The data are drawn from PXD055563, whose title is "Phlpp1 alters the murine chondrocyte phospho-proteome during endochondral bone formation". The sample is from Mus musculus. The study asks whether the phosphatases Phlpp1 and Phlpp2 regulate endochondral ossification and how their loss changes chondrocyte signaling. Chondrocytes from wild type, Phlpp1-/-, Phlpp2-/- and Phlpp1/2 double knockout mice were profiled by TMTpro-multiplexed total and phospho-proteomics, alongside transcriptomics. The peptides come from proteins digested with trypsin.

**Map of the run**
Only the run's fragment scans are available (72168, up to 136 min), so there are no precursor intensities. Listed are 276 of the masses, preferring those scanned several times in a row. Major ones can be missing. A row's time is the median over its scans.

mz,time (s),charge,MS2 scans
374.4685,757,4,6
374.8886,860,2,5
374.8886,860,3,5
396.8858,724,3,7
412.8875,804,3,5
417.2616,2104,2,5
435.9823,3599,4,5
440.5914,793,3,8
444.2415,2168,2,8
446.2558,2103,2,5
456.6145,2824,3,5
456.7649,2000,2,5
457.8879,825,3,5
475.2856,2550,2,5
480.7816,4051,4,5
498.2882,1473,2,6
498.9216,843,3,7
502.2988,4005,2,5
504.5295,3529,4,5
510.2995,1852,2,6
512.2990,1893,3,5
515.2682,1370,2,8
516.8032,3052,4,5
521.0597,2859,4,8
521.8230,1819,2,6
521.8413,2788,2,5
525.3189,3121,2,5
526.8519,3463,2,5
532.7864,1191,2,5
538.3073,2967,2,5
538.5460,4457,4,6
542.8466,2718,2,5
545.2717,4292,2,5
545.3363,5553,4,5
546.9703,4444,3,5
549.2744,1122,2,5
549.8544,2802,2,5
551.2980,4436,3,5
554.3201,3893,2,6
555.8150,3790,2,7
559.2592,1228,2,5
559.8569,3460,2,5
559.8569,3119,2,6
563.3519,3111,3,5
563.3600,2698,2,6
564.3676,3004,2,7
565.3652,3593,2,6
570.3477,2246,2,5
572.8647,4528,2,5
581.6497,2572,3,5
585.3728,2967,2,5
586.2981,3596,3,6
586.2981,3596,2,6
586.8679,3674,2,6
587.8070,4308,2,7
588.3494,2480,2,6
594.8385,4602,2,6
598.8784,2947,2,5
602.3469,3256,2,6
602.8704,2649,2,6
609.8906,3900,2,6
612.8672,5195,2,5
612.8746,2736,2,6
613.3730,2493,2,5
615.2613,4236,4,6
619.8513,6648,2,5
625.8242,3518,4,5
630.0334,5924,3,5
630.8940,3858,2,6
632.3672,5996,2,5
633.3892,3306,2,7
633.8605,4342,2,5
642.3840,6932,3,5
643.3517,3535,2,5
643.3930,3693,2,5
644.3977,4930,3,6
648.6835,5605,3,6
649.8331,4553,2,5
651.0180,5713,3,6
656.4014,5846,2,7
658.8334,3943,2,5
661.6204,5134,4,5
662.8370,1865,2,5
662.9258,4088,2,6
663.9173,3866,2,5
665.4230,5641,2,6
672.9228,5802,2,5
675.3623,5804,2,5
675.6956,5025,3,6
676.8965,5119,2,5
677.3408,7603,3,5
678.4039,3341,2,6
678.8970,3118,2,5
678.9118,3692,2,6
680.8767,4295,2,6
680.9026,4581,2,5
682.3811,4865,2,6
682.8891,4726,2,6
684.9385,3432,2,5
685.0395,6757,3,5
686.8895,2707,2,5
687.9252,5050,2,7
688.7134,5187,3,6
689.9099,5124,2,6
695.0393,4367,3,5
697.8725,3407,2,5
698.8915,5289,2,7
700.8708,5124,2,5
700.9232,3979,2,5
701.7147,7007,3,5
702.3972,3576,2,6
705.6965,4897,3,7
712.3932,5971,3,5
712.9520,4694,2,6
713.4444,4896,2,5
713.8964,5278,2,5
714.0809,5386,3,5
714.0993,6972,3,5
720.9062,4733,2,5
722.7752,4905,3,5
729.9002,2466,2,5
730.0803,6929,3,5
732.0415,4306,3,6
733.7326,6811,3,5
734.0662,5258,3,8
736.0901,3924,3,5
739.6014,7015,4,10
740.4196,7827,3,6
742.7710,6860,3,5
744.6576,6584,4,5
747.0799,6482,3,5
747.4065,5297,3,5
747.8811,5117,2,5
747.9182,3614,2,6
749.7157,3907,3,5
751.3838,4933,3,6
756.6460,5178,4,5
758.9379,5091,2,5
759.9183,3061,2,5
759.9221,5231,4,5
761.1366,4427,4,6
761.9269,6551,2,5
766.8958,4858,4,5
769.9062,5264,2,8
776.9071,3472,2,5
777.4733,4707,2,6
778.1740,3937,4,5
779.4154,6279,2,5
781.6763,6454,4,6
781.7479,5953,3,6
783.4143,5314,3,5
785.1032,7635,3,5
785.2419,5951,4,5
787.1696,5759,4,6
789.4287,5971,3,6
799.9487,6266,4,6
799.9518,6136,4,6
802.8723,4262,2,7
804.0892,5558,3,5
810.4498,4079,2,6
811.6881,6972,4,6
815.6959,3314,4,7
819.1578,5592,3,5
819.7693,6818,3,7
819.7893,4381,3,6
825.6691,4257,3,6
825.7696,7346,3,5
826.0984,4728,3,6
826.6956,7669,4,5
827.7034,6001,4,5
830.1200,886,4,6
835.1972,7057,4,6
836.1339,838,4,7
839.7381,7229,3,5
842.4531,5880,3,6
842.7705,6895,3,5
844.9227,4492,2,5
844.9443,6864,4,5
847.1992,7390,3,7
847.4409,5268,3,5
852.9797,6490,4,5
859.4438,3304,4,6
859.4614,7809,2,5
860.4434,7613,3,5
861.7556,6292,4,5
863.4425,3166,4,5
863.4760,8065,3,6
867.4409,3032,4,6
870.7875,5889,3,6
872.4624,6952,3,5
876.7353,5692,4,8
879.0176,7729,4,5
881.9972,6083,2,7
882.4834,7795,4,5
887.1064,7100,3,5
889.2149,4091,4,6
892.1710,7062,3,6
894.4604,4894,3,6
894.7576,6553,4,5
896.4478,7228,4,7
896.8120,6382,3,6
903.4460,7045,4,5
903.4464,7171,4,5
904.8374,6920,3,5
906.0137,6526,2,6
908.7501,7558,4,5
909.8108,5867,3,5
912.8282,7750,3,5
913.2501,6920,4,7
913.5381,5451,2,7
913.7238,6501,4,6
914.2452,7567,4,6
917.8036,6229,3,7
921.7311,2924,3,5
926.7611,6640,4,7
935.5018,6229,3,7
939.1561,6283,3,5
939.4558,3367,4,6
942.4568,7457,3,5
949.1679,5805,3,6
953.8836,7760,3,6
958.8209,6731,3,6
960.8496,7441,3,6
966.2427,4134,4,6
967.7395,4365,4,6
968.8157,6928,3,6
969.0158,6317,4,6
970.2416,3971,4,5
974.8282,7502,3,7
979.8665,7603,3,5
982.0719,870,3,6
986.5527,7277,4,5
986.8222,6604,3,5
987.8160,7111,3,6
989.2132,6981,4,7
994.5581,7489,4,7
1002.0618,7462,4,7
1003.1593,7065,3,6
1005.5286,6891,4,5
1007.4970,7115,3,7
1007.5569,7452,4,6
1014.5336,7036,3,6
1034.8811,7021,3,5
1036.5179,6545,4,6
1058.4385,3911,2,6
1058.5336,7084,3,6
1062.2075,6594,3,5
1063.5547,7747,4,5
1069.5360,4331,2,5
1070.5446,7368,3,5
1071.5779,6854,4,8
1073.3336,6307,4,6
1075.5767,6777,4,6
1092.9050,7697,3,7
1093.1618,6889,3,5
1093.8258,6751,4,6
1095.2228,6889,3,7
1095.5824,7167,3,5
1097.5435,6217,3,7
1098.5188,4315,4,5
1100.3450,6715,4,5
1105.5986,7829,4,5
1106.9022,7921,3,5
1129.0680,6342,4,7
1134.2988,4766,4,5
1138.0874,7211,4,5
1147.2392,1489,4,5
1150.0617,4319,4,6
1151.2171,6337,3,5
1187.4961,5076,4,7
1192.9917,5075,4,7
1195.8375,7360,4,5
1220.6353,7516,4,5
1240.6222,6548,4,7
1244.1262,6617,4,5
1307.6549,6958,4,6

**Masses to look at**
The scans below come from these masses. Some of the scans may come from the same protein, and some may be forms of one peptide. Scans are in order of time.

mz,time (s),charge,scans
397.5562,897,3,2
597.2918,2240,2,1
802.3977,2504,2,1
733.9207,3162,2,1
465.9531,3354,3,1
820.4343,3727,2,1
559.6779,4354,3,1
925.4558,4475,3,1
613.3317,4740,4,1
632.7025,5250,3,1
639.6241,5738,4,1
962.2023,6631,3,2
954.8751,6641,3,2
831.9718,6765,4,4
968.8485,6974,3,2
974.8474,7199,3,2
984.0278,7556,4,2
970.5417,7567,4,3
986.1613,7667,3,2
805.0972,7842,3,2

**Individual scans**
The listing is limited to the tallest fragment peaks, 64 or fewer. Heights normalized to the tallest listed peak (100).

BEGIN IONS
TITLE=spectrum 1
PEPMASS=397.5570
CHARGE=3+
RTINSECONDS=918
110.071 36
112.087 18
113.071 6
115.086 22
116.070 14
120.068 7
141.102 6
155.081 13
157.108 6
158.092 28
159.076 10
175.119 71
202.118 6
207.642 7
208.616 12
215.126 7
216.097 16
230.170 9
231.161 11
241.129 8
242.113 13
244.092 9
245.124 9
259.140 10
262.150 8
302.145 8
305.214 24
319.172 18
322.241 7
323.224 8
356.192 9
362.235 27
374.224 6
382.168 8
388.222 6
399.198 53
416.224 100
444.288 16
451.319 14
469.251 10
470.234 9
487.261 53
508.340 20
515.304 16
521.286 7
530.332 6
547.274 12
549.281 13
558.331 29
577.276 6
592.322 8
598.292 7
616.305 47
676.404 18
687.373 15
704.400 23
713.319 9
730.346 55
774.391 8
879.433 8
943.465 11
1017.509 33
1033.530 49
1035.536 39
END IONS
Candidate peptides:
- [TMTpro]-RNEAPGSR	0.99
Assignments:
112.087 Imm-R-17
155.081 internal PG
157.108 y1-18
158.092 y1-17
175.119 y1
208.616 y4^2+
216.097 internal NE-28
231.161 b1^2+
242.113 internal PGS
244.092 internal NE
245.124 y2-17
262.150 y2
302.145 y3-17
305.214 whole tag
319.172 y3
388.222 b4^2+
399.198 y4-17
416.224 y4
469.251 y5-18
470.234 y5-17
487.261 y5
558.331 b2-17
598.292 y6-18
616.305 y6
676.404 a3
687.373 b3-17
704.400 b3
713.319 y7-17
730.346 y7

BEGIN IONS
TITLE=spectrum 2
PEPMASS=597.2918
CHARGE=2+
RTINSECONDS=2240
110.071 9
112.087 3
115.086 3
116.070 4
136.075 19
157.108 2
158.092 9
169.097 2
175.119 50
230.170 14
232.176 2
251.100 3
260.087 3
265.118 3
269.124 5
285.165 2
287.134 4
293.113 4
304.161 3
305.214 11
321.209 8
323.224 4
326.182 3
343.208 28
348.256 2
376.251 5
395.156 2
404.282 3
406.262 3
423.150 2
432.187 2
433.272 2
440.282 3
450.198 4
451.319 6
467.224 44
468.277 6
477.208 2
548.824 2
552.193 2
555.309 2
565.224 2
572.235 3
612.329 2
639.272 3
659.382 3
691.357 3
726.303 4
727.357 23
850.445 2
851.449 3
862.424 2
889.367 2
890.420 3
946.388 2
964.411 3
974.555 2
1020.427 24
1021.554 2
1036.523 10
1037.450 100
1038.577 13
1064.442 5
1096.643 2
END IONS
Candidate peptides:
- [TMTpro]-YSGDYER	0.99
Assignments:
112.087 Imm-R-17
136.075 Imm-Y
157.108 y1-18
158.092 y1-17
175.119 y1
260.087 internal SGD
287.134 y2-17
304.161 y2
305.214 whole tag
423.150 internal SGDY
440.282 a1
450.198 y3-17
467.224 y3
468.277 b1
555.309 b2
565.224 y4-17
612.329 b3
639.272 y5
726.303 y6
727.357 b4
862.424 a5
890.420 b5

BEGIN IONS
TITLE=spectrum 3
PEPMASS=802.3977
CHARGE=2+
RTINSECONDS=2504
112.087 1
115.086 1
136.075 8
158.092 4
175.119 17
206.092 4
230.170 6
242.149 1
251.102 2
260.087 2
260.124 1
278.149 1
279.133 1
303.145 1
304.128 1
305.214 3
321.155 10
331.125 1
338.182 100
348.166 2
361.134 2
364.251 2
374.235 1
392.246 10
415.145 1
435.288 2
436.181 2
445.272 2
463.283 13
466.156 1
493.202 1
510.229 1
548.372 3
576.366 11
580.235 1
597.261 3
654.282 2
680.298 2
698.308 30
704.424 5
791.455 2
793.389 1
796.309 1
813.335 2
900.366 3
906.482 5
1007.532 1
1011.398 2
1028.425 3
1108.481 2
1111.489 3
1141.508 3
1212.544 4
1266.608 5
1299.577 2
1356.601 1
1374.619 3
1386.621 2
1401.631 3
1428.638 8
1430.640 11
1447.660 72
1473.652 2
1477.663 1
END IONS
Candidate peptides:
- [TMTpro]-SAIQSDTSGDYR	0.99
Assignments:
112.087 Imm-R-17
136.075 Imm-Y
158.092 y1-17
175.119 y1
242.149 internal IQ
260.087 internal SGD
305.214 whole tag
321.155 y2-17
331.125 internal QSD
338.182 y2
361.134 internal DTSG
364.251 a1
392.246 b1
435.288 a2
436.181 y3-17
445.272 b2-18
463.283 b2
493.202 y4-17
510.229 y4
548.372 a3
576.366 b3
580.235 y5-17
597.261 y5
680.298 y6-18
698.308 y6
704.424 b4
791.455 b5
793.389 prec-18^2+
796.309 y7-17
813.335 y7
900.366 y8
906.482 b6
1007.532 b7
1011.398 y9-17
1028.425 y9
1141.508 y10
1212.544 y11
1266.608 b10

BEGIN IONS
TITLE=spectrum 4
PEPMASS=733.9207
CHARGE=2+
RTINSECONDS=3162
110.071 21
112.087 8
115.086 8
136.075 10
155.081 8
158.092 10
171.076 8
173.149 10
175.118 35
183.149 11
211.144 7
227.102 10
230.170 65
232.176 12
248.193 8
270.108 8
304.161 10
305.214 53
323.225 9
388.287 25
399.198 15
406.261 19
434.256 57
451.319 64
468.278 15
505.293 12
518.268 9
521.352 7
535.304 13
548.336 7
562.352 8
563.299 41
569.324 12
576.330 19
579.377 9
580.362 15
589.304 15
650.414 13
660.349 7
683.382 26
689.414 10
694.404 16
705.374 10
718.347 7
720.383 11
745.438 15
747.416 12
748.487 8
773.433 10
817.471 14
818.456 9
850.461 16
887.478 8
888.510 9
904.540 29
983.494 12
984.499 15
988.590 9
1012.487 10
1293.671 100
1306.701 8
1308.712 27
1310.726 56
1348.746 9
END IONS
Candidate peptides:
- [TMTpro]-EEPLNEK[TMTpro]	0.99
Assignments:
305.214 whole tag
406.261 a1
434.256 b1
451.319 y1
535.304 a2
562.352 y2-18
563.299 b2
580.362 y2
660.349 b3
694.404 y3
745.438 a4
773.433 b4
887.478 b5
904.540 y5

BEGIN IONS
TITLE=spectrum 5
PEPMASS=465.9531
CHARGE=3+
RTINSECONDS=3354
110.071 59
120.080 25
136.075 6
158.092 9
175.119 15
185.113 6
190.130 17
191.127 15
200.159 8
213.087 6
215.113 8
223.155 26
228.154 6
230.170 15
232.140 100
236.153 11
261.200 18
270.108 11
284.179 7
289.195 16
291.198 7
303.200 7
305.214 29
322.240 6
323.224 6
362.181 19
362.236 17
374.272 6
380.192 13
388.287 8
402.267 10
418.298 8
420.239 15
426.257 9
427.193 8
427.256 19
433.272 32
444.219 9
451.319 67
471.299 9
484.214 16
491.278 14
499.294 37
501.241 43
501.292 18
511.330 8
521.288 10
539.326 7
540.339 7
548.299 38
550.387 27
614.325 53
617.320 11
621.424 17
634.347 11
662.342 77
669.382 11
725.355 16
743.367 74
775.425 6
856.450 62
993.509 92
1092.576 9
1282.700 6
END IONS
Candidate peptides:
- [TMTpro]-QDNIAVK[TMTpro]	0.99
Assignments:
305.214 whole tag
433.272 b1
451.319 y1
548.299 b2
550.387 y2
621.424 y3
634.347 a3
662.342 b3
775.425 b4

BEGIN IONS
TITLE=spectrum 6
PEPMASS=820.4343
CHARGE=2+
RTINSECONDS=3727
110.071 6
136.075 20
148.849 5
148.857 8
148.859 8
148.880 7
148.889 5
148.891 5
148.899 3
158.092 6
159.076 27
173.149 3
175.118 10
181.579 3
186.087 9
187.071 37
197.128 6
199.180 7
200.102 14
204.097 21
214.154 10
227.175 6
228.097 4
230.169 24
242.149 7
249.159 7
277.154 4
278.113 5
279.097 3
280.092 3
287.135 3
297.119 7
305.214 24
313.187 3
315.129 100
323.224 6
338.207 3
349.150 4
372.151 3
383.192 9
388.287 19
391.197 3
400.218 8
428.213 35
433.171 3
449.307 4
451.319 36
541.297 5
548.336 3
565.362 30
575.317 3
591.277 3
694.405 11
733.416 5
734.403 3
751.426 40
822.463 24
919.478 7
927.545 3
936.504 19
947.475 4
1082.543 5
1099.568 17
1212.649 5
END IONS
Candidate peptides:
- DAQILYNAGENK[TMTpro]	0.99
Assignments:
136.075 Imm-Y
158.092 internal NA-28
159.076 a2
186.087 internal NA
187.071 b2
199.180 internal IL-28
200.102 internal AQ
214.154 internal QI-28
227.175 internal IL
242.149 internal QI
249.159 internal LY-28
277.154 internal LY
278.113 internal YN
287.135 a3
297.119 b3-18
305.214 whole tag
313.187 internal AQI
315.129 b3
349.150 internal YNA
372.151 internal NAGE
391.197 internal LYN
400.218 a4
428.213 b4
451.319 y1
541.297 b5
548.336 y2-17
565.362 y2
694.405 y3
733.416 y4-18
734.403 y4-17
751.426 y4
822.463 y5
919.478 y6-17
936.504 y6
1082.543 y7-17
1099.568 y7
1212.649 y8

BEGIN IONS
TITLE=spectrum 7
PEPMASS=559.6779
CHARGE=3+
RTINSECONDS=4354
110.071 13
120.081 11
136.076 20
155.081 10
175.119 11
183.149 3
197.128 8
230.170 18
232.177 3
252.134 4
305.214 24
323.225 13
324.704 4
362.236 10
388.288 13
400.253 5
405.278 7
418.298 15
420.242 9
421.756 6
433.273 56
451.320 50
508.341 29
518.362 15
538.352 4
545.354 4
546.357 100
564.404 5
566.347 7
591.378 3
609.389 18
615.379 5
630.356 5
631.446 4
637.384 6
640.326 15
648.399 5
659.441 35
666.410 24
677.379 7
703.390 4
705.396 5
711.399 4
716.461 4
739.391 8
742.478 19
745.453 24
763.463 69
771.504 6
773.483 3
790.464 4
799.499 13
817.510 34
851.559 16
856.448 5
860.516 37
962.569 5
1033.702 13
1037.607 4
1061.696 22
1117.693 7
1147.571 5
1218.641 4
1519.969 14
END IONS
Candidate peptides:
- [TMTpro]-GAILTGPPGTGK[TMTpro]	0.99
Assignments:
155.081 internal GP
252.134 internal GPP
305.214 whole tag
324.704 y4-18^2+
362.236 b1
405.278 a2
421.756 y6-18^2+
433.273 b2
451.320 y1
508.341 y2
518.362 a3
546.357 b3
591.378 y3-18
609.389 y3
631.446 a4
648.399 y4-18
659.441 b4
666.410 y4
742.478 b5-18
745.453 y5-18
763.463 y5
799.499 b6-18
817.510 b6
860.516 y6

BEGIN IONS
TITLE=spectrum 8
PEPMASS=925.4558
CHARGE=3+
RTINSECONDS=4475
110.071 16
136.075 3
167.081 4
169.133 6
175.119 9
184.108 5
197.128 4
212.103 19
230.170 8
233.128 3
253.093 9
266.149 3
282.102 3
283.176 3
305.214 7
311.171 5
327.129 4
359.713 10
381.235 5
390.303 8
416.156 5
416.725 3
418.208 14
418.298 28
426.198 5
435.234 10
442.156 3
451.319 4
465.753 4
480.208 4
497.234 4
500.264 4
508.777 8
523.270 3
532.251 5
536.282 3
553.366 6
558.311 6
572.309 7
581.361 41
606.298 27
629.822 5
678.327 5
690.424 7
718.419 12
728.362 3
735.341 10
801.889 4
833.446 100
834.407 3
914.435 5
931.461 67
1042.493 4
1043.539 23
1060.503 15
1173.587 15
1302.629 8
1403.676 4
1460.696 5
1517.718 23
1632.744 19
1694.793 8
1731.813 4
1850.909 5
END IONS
Candidate peptides:
- [TMTpro]-LYHDPNVNGGTELEPVEGNPYR	0.90
Assignments:
110.071 Imm-H
136.075 Imm-Y
169.133 internal PV-28
175.119 y1
184.108 internal PN-28
197.128 internal PV
212.103 internal PN
253.093 internal HD
305.214 whole tag
311.171 internal PNV
327.129 internal DPN
359.713 b3^2+
390.303 a1
416.156 internal YHD
418.208 y3-17
418.298 b1
426.198 internal DPNV
435.234 y3
465.753 b5^2+
497.234 internal PVEGN
532.251 y4-17
553.366 a2
572.309 b7^2+
581.361 b2
606.298 y5
690.424 a3
718.419 b3
728.362 b11-17^2+
735.341 y6
833.446 b4
834.407 y7
914.435 y8-17
931.461 y8
1042.493 y9-18
1060.503 y9
1173.587 y10
1302.629 y11
1403.676 y12
1460.696 y13
1517.718 y14

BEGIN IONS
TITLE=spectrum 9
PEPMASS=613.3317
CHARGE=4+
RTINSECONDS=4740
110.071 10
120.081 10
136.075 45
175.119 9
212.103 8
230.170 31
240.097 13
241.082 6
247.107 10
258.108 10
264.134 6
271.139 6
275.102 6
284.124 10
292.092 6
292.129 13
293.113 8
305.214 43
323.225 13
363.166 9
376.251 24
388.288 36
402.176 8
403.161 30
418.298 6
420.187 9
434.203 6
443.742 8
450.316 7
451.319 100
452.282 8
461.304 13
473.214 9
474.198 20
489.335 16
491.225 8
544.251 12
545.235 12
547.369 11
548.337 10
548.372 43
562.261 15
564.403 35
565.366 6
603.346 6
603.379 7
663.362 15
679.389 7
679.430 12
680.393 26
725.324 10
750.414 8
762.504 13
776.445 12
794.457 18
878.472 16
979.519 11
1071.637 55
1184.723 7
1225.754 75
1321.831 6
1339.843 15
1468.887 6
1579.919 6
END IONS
Candidate peptides:
- QYQAAYEQELK[TMTpro]DDLK[TMTpro]	0.99
Assignments:
136.075 Imm-Y
240.097 internal EQ-18
258.108 internal EQ
264.134 a2
271.139 internal QAA
275.102 b2-17
292.129 b2
293.113 internal YE
305.214 whole tag
363.166 internal YQA
402.176 b3-18
403.161 b3-17
420.187 b3
434.203 internal YQAA
451.319 y1
473.214 b4-18
474.198 b4-17
491.225 b4
544.251 b5-18
545.235 b5-17
548.337 internal K[TMTpro]D
562.261 b5
564.403 y2
663.362 internal K[TMTpro]DD
679.430 y3
725.324 b6
776.445 y4-18
794.457 y4
1321.831 y6-18
1339.843 y6
1468.887 y7
1579.919 y8-17

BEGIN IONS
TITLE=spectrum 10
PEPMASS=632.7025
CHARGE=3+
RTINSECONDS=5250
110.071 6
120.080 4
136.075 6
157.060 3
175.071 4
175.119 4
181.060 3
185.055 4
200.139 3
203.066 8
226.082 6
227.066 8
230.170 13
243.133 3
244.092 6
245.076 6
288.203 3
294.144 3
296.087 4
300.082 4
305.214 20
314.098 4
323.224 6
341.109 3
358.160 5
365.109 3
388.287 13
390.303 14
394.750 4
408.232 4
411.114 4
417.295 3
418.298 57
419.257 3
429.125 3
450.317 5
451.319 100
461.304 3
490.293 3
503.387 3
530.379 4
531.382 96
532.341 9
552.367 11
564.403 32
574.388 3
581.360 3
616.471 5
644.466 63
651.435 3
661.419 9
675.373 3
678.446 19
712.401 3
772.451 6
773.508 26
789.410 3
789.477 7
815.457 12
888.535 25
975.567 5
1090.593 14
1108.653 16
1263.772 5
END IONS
Candidate peptides:
- [TMTpro]-ILIEDSDQNLK[TMTpro]	0.99
Assignments:
175.071 internal DS-28
185.055 internal DS-18
203.066 internal DS
227.066 internal ED-18
243.133 internal IE
244.092 internal DQ
245.076 internal ED
305.214 whole tag
358.160 internal IED
390.303 a1
418.298 b1
451.319 y1
503.387 a2
531.382 b2
564.403 y2
616.471 a3
644.466 b3
661.419 y3-17
678.446 y3
773.508 b4
789.477 y4-17
888.535 b5
975.567 b6
1090.593 b7

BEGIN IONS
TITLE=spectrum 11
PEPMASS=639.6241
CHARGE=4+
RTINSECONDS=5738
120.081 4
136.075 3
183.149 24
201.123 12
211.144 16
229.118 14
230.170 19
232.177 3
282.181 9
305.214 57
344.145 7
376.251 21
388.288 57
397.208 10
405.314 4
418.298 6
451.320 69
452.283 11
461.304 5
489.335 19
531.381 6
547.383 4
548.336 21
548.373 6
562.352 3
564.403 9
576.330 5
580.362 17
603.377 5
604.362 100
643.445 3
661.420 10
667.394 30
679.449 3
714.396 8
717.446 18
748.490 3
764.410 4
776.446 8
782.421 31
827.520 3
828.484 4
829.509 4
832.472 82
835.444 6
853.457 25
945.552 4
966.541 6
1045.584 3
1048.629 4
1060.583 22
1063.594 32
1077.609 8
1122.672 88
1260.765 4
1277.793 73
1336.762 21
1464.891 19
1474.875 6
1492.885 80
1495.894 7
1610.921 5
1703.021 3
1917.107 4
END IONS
Candidate peptides:
- [TMTpro]-ALDIDLDK[TMTpro]PLADSEK[TMTpro]	0.99
Assignments:
183.149 internal PL-28
201.123 internal LD-28
211.144 internal PL
229.118 internal LD
282.181 internal PLA
305.214 whole tag
344.145 internal DID
376.251 b1
397.208 internal PLAD
451.320 y1
489.335 b2
548.336 internal DK[TMTpro]
562.352 y2-18
580.362 y2
604.362 b3
643.445 internal K[TMTpro]PL
661.420 internal LDK[TMTpro]
667.394 y3
717.446 b4
764.410 y4-18
776.446 internal DLDK[TMTpro]
782.421 y4
832.472 b5
835.444 y5-18
853.457 y5
945.552 b6
966.541 y6
1045.584 y7-18
1060.583 b7
1063.594 y7
1464.891 a8
1474.875 b8-18
1492.885 b8
1495.894 y8
1610.921 y9
1703.021 b10

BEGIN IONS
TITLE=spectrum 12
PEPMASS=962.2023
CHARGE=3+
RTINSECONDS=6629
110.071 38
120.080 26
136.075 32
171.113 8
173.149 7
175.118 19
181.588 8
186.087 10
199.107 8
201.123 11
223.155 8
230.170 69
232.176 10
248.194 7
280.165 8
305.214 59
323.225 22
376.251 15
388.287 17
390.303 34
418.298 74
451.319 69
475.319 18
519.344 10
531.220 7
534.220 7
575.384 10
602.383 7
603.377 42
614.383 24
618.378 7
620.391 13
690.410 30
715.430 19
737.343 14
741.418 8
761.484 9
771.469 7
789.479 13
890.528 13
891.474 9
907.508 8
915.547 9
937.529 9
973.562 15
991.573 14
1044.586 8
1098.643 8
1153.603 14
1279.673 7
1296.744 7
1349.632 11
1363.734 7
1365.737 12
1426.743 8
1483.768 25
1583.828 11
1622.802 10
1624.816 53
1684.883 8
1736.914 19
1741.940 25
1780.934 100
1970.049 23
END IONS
Candidate peptides: no peptide assigned

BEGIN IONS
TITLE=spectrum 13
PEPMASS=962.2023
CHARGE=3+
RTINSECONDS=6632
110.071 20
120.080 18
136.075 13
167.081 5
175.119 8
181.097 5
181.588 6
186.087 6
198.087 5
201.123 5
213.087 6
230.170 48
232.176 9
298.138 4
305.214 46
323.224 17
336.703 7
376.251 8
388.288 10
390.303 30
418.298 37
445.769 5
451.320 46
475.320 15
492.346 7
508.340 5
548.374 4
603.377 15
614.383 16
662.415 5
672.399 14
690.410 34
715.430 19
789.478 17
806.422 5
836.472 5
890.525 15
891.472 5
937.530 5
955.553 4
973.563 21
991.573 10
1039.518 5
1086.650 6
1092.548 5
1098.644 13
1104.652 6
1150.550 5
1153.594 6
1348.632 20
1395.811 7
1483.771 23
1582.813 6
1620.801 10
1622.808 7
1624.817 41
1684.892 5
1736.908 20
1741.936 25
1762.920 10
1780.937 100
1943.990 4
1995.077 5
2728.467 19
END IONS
Candidate peptides: unknown

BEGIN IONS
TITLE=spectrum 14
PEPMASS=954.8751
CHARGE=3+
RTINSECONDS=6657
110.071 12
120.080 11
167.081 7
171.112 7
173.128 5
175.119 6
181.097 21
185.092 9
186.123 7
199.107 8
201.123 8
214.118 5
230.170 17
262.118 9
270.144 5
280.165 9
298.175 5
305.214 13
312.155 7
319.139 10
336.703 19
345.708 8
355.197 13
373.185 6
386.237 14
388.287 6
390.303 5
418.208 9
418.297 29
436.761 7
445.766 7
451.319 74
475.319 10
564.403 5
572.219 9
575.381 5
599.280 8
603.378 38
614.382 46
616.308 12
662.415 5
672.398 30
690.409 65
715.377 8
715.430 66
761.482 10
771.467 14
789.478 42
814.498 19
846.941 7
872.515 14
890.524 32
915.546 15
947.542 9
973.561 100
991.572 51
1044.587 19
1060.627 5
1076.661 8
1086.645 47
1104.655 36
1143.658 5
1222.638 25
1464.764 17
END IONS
Candidate peptides:
- [TMTpro]-LGQSVTTIPTVGFNVETVTYK[TMTpro]	0.99
Assignments:
120.080 Imm-F
171.112 internal PT-28
173.128 internal VT-28
181.097 internal PT-18
186.123 internal NV-28
199.107 internal PT
201.123 internal VT
214.118 internal NV
262.118 internal FN
280.165 internal PTV-18
298.175 internal PTV
305.214 whole tag
319.139 internal GFN
355.197 internal PTVG
390.303 a1
418.208 internal VGFN
418.297 b1
451.319 y1
475.319 b2
575.381 a3
603.378 b3
614.382 y2
616.308 internal PTVGFN
662.415 a4
672.398 b4-18
690.409 b4
715.430 y3
761.482 a5
771.467 b5-18
789.478 b5
814.498 y4
872.515 b6-18
890.524 b6
915.546 y5
973.561 b7-18
991.572 b7
1044.587 y6
1076.661 a8
1086.645 b8-18
1104.655 b8
1143.658 y7

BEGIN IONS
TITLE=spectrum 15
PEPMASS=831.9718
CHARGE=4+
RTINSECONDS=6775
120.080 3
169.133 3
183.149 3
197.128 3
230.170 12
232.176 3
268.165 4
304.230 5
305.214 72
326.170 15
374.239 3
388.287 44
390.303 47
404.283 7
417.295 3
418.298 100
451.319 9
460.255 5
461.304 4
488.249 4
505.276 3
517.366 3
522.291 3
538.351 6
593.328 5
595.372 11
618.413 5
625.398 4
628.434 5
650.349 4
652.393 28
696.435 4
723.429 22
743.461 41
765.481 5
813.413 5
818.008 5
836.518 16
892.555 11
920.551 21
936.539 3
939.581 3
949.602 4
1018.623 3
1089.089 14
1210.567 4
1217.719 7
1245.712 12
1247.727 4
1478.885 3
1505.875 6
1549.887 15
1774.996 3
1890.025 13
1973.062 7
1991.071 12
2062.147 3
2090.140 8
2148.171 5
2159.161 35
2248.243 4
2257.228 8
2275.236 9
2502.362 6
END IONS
Candidate peptides:
- [TMTpro]-VLTFALSEEVRPQDTVSVIGGVAGGSK[TMTpro]	0.99
Assignments:
120.080 Imm-F
305.214 whole tag
404.283 b1
451.319 y1
517.366 b2
538.351 y2
595.372 y3
618.413 b3
652.393 y4
723.429 y5
765.481 b4
836.518 b5
936.539 y8
949.602 b6
1018.623 b7-18
1089.089 b17^2+
1217.719 y11-18
1549.887 b11
1774.996 b13
1890.025 b14
1973.062 b15-18
1991.071 b15
2062.147 a16
2090.140 b16
2159.161 b17-18

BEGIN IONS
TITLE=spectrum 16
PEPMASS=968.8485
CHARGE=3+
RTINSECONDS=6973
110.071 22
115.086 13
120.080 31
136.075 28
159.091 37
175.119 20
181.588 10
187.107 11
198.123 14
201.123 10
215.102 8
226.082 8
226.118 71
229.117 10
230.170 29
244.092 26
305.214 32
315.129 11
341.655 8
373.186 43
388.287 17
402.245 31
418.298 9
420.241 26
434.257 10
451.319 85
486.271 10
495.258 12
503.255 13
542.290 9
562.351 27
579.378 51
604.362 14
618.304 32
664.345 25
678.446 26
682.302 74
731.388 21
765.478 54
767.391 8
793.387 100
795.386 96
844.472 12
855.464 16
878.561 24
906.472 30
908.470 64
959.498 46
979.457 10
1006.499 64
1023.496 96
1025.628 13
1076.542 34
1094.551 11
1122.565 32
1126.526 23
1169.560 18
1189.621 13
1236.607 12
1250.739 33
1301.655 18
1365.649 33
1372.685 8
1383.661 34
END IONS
Candidate peptides:
- [TMTpro]-DM[Oxidation]DLIDVNEAFAPQFLSVQK[TMTpro]	0.99
Assignments:
120.080 Imm-F
187.107 internal SV
198.123 internal PQ-28
201.123 internal LS
215.102 internal DV
226.082 internal NE-18
226.118 internal PQ
229.117 internal DL
244.092 internal NE
305.214 whole tag
315.129 internal NEA
373.186 internal PQF
420.241 b1
451.319 y1
486.271 internal PQFL
562.351 y2-17
579.378 y2
618.304 b3-64
678.446 y3
682.302 b3
731.388 b4-64
765.478 y4
767.391 a4
795.386 b4
844.472 b5-64
878.561 y5
908.470 b5
959.498 b6-64
1023.496 b6
1025.628 y6
1122.565 b7
1236.607 b8
1250.739 y8
1301.655 b9-64
1365.649 b9
1372.685 b10-64
Another precursor seems to contribute: [TMTpro]-ETEEITSLWQGSLFNANYDVQR, charge 3, m/z 968.82; its peaks: y1 175.119, y3 402.245, b3 664.345, b4 793.387, b5 906.472, y8 979.457, b7 1094.551, y9 1126.526, y12 1383.661

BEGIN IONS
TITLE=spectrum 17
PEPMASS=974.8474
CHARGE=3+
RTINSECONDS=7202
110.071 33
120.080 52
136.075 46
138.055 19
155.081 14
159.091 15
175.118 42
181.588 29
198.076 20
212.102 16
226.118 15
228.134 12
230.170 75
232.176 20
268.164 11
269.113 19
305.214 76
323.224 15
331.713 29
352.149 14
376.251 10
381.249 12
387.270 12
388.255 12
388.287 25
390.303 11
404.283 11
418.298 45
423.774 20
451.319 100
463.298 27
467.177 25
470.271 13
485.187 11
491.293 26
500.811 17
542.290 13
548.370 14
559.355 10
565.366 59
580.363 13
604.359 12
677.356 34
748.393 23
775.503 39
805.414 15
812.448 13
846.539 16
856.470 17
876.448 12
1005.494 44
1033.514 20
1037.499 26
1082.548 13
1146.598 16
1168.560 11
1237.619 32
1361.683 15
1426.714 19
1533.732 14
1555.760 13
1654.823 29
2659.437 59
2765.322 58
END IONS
Candidate peptides:
- [TMTpro]-LFPIAATELEGDSGAITEDEATLVR	0.90
Assignments:
120.080 Imm-F
175.118 y1
305.214 whole tag
387.270 y3
390.303 a1
418.298 b1
559.355 y5
565.366 b2
775.503 b4
846.539 b5
1033.514 y9
1146.598 y10
1361.683 y13
1533.732 y15

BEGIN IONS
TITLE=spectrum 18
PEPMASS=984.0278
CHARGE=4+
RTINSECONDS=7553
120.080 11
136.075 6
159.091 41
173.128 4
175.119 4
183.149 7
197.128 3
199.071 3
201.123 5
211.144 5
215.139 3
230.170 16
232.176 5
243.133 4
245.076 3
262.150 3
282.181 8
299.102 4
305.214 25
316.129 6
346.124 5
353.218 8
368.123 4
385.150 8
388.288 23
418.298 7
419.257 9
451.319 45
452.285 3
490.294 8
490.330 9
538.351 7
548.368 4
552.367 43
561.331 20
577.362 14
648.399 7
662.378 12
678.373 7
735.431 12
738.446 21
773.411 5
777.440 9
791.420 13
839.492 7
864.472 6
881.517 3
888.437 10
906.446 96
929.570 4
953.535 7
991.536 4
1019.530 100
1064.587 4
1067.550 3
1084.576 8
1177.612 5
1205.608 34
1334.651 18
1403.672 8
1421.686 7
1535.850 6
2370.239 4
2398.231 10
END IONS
Candidate peptides:
- [TMTpro]-NAATEDLWESLESASGK[TMTpro]PIAAVMNTWTK[TMTpro]	0.99
Assignments:
159.091 Imm-W
173.128 internal SL-28
183.149 internal PI-28
201.123 internal SL
211.144 internal PI
215.139 internal LE-28
243.133 internal LE
245.076 internal ED
282.181 internal PIA
305.214 whole tag
316.129 internal WE
346.124 internal TED
353.218 internal PIAA
419.257 b1
451.319 y1
452.285 internal PIAAV
490.294 b2
490.330 internal GK[TMTpro]
552.367 y2
561.331 b3
577.362 internal SGK[TMTpro]
648.399 internal ASGK[TMTpro]
662.378 b4
738.446 y3
773.411 b5-18
791.420 b5
839.492 y4
888.437 b6-18
906.446 b6
953.535 y5
991.536 a7
1019.530 b7
1067.550 y6-17
1084.576 y6
1177.612 a8
1205.608 b8
1334.651 b9
1403.672 b10-18
1421.686 b10
1535.850 y11
2370.239 a17
2398.231 b17

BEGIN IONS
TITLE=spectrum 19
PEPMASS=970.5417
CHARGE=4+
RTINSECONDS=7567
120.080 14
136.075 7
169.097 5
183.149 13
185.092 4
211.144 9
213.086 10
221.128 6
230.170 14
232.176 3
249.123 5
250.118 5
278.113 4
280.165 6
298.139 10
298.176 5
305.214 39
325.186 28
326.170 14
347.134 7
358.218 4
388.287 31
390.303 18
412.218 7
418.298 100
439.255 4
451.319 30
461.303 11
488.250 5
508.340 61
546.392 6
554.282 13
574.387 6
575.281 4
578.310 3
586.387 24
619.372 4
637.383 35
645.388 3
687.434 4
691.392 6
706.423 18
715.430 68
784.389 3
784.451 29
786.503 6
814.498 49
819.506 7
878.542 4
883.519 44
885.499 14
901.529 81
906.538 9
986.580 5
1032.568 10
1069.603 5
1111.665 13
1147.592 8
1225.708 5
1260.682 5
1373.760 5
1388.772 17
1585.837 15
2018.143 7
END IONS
Candidate peptides:
- [TMTpro]-LPAEVSPINYSLC[Carbamidomethyl]LK[TMTpro]PDLLDFTFEGK[TMTpro]	0.99
Assignments:
120.080 Imm-F
136.075 Imm-Y
169.097 internal PA
183.149 internal PI-28
185.092 internal SP
211.144 internal PI
213.086 internal PD
221.128 internal FT-28
249.123 internal FT
250.118 internal NY-28
278.113 internal NY
280.165 internal SPI-18
298.139 internal PAE
298.176 internal SPI
305.214 whole tag
325.186 internal PIN
326.170 internal PDL
390.303 a1
412.218 internal SPIN
418.298 b1
439.255 internal PDLL
451.319 y1
488.250 internal PINY
508.340 y2
546.392 internal LK[TMTpro]
554.282 internal PDLLD
575.281 internal PINYS
586.387 b3
619.372 y3-18
637.383 y3
645.388 internal K[TMTpro]PD
687.434 a4
706.423 internal C[Carbamidomethyl]LK[TMTpro]
715.430 b4
784.451 y4
786.503 a5
814.498 b5
819.506 internal LC[Carbamidomethyl]LK[TMTpro]
883.519 b6-18
885.499 y5
901.529 b6
1032.568 y6
1111.665 b8
1147.592 y7
1225.708 b9
1260.682 y8
1373.760 y9
1388.772 b10
1585.837 y11
2018.143 y12

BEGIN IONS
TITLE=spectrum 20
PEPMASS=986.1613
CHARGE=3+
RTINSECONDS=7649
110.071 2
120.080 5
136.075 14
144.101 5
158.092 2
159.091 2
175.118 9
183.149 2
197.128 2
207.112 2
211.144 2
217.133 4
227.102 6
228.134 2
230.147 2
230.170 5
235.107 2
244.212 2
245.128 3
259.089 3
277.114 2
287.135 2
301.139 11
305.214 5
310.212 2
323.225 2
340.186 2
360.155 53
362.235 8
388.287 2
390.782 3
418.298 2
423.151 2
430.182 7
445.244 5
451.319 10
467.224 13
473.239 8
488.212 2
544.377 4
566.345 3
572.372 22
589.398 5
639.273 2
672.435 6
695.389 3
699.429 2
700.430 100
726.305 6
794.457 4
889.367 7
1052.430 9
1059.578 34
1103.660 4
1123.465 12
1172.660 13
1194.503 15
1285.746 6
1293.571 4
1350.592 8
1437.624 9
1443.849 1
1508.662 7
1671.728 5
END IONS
Compared with scan 2, the neutral mass is about 1762.89 Da heavier. The peaks in common include scan 2's y1, y3, y5 and y6.
Candidate peptides:
- [TMTpro]-GPLQPFDLLYASGVAAYYSGDYER	0.99
Assignments:
120.080 Imm-F
136.075 Imm-Y
158.092 y1-17
175.118 y1
183.149 internal PL-28
207.112 internal YA-28
211.144 internal PL
217.133 internal PF-28
228.134 internal GVA
235.107 internal YA
245.128 internal PF
287.135 y2-17
305.214 whole tag
360.155 internal PFD
362.235 b1
423.151 internal YSGD
467.224 y3
473.239 internal PFDL
488.212 internal QPFD
544.377 a3
572.372 b3
639.273 y5
672.435 a4
700.430 b4
726.305 y6
889.367 y7
1052.430 y8
1059.578 b7
1123.465 y9
1172.660 b8
1194.503 y10
1285.746 b9
1293.571 y11
1350.592 y12
1437.624 y13
1508.662 y14
1671.728 y15

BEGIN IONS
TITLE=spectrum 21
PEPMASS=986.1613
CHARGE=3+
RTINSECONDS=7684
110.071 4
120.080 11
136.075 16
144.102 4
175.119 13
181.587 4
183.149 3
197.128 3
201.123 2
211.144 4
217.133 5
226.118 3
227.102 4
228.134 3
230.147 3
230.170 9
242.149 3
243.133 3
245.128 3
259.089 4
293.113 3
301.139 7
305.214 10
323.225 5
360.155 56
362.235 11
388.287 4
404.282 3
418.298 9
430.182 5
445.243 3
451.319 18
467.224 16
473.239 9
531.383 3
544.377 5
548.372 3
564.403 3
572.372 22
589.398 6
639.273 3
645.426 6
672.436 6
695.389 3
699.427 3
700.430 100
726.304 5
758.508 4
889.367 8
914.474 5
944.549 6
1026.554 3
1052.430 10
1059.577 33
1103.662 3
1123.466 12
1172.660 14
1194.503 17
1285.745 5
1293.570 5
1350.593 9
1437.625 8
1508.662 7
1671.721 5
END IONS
Same precursor as scan 20. Recurring here: that scan's y8, y9, y10, y11, y12, y13, y14 and y15.
Candidate peptides:
- [TMTpro]-GPLQPFDLLYASGVAAYYSGDYER	0.99
Assignments:
120.080 Imm-F
136.075 Imm-Y
175.119 y1
183.149 internal PL-28
211.144 internal PL
217.133 internal PF-28
226.118 internal QP
228.134 internal GVA
242.149 internal LQ
245.128 internal PF
293.113 internal YE
305.214 whole tag
360.155 internal PFD
362.235 b1
467.224 y3
473.239 internal PFDL
544.377 a3
572.372 b3
639.273 y5
672.436 a4
700.430 b4
726.304 y6
889.367 y7
944.549 b6
1052.430 y8
1059.577 b7
1123.466 y9
1172.660 b8
1194.503 y10
1285.745 b9
1293.570 y11
1350.593 y12
1437.625 y13
1508.662 y14
1671.721 y15

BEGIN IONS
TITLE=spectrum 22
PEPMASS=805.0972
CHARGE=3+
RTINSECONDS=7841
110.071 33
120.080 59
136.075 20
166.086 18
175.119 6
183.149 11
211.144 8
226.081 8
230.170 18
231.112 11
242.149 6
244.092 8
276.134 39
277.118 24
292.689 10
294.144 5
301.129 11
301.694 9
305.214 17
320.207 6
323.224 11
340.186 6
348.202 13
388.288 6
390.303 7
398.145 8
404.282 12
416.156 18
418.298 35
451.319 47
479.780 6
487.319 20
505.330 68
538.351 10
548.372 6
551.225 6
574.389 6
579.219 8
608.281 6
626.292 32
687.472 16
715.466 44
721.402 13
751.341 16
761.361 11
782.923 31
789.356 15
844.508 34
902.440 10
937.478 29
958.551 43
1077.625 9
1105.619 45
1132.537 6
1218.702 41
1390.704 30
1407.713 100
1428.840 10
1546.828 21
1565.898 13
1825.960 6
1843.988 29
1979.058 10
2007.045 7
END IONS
Candidate peptides:
- [TMTpro]-LSPIENFLPLHYDYLQF	0.99
Assignments:
110.071 Imm-H
120.080 Imm-F
136.075 Imm-Y
166.086 y1
183.149 internal PI-28
211.144 internal PI
226.081 internal EN-18
242.149 internal LQ
244.092 internal EN
276.134 y2-18
277.118 y2-17
294.144 y2
301.129 internal HY
305.214 whole tag
340.186 internal PIE
348.202 internal PLH
390.303 a1
416.156 internal HYD
418.298 b1
487.319 b2-18
505.330 b2
574.389 a3
579.219 internal HYDY
626.292 internal PLHYD
687.472 a4
715.466 b4
789.356 internal PLHYDY
844.508 b5
958.551 b6
1077.625 a7
1105.619 b7
1218.702 b8
1428.840 b10
1565.898 b11
1843.988 b13
1979.058 a14
2007.045 b14

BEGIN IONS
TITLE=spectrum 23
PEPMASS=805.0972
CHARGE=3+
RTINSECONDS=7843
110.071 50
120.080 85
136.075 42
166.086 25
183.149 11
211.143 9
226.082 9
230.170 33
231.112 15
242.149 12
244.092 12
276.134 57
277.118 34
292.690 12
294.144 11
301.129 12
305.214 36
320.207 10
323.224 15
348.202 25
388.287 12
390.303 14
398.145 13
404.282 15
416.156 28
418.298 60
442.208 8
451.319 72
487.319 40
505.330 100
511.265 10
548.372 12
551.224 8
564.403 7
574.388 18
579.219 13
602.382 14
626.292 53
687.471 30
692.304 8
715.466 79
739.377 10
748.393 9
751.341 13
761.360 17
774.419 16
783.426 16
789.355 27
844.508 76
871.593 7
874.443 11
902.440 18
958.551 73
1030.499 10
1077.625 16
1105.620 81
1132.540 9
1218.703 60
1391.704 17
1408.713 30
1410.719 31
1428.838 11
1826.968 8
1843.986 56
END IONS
The same precursor as scan 22 and at about the same time. The peaks in common include that scan's b5, b6, b7, b8, b10, b13, y1 and y2.
Candidate peptides:
- [TMTpro]-LSPIENFLPLHYDYLQF	0.99
Assignments:
110.071 Imm-H
120.080 Imm-F
136.075 Imm-Y
166.086 y1
183.149 internal PI-28
211.143 internal PI
226.082 internal EN-18
242.149 internal LQ
244.092 internal EN
276.134 y2-18
277.118 y2-17
294.144 y2
301.129 internal HY
305.214 whole tag
348.202 internal PLH
390.303 a1
416.156 internal HYD
418.298 b1
487.319 b2-18
505.330 b2
511.265 internal PLHY
574.388 a3
579.219 internal HYDY
602.382 b3
626.292 internal PLHYD
687.471 a4
715.466 b4
789.355 internal PLHYDY
844.508 b5
958.551 b6
1077.625 a7
1105.620 b7
1218.703 b8
1428.838 b10
1826.968 b13-17
1843.986 b13

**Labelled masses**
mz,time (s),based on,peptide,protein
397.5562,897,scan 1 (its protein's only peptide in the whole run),[TMTpro]-RNEAPGSR,Golm1 (rests on one peptide)
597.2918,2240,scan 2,[TMTpro]-YSGDYER,P3h2
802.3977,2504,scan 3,[TMTpro]-SAIQSDTSGDYR,Anxa3
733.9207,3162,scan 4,[TMTpro]-EEPLNEK[TMTpro],Afg3l2
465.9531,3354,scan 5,[TMTpro]-QDNIAVK[TMTpro],Ap3d1
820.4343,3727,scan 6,DAQILYNAGENK[TMTpro],Anxa3
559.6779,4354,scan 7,[TMTpro]-GAILTGPPGTGK[TMTpro],Afg3l2
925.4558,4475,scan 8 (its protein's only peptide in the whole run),[TMTpro]-LYHDPNVNGGTELEPVEGNPYR,Nup107 (rests on one peptide)
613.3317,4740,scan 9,QYQAAYEQELK[TMTpro]DDLK[TMTpro],Anxa3
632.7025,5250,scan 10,[TMTpro]-ILIEDSDQNLK[TMTpro],Ap3d1
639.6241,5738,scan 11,[TMTpro]-ALDIDLDK[TMTpro]PLADSEK[TMTpro],Ap3d1
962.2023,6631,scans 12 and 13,no label,-
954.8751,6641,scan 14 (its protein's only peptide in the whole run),[TMTpro]-LGQSVTTIPTVGFNVETVTYK[TMTpro],Arf6 (rests on one peptide)
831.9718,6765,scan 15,[TMTpro]-VLTFALSEEVRPQDTVSVIGGVAGGSK[TMTpro],Npepps
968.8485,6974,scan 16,[TMTpro]-DM[Oxidation]DLIDVNEAFAPQFLSVQK[TMTpro],Acaa2
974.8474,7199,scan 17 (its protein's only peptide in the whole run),[TMTpro]-LFPIAATELEGDSGAITEDEATLVR,Phkg2 (rests on one peptide)
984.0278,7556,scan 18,[TMTpro]-NAATEDLWESLESASGK[TMTpro]PIAAVMNTWTK[TMTpro],Npepps
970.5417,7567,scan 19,[TMTpro]-LPAEVSPINYSLC[Carbamidomethyl]LK[TMTpro]PDLLDFTFEGK[TMTpro],Npepps
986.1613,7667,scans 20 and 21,[TMTpro]-GPLQPFDLLYASGVAAYYSGDYER,P3h2
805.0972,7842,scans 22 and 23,[TMTpro]-LSPIENFLPLHYDYLQF,P3h2

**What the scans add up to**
- Scans 2, 20, 21, 22 and 23: 3 peptides of Prolyl 3-hydroxylase 2 (P3h2, Q8CG71). These scans cover residues 37-60 and 293-309 of its 703 residues.
- Scans 3, 6 and 9: 3 peptides of Annexin A3 (Anxa3, O35639). These scans cover residues 59-73, 178-189 and 301-312 of its 323 residues.
- Scans 4 and 7: 2 peptides of Mitochondrial inner membrane m-AAA protease component AFG3L2 (Afg3l2, Q8JZQ2). These scans cover residues 342-353 and 793-799 of its 802 residues.
- Scans 5, 10 and 11: 3 peptides of AP-3 complex subunit delta-1 (Ap3d1, O54774). These scans cover residues 49-55, 310-320 and 797-811 of its 1199 residues.
- Scans 15, 18 and 19: 3 peptides of Puromycin-sensitive aminopeptidase (Npepps, Q11011). These scans cover residues 55-80, 473-500 and 796-822 of its 920 residues.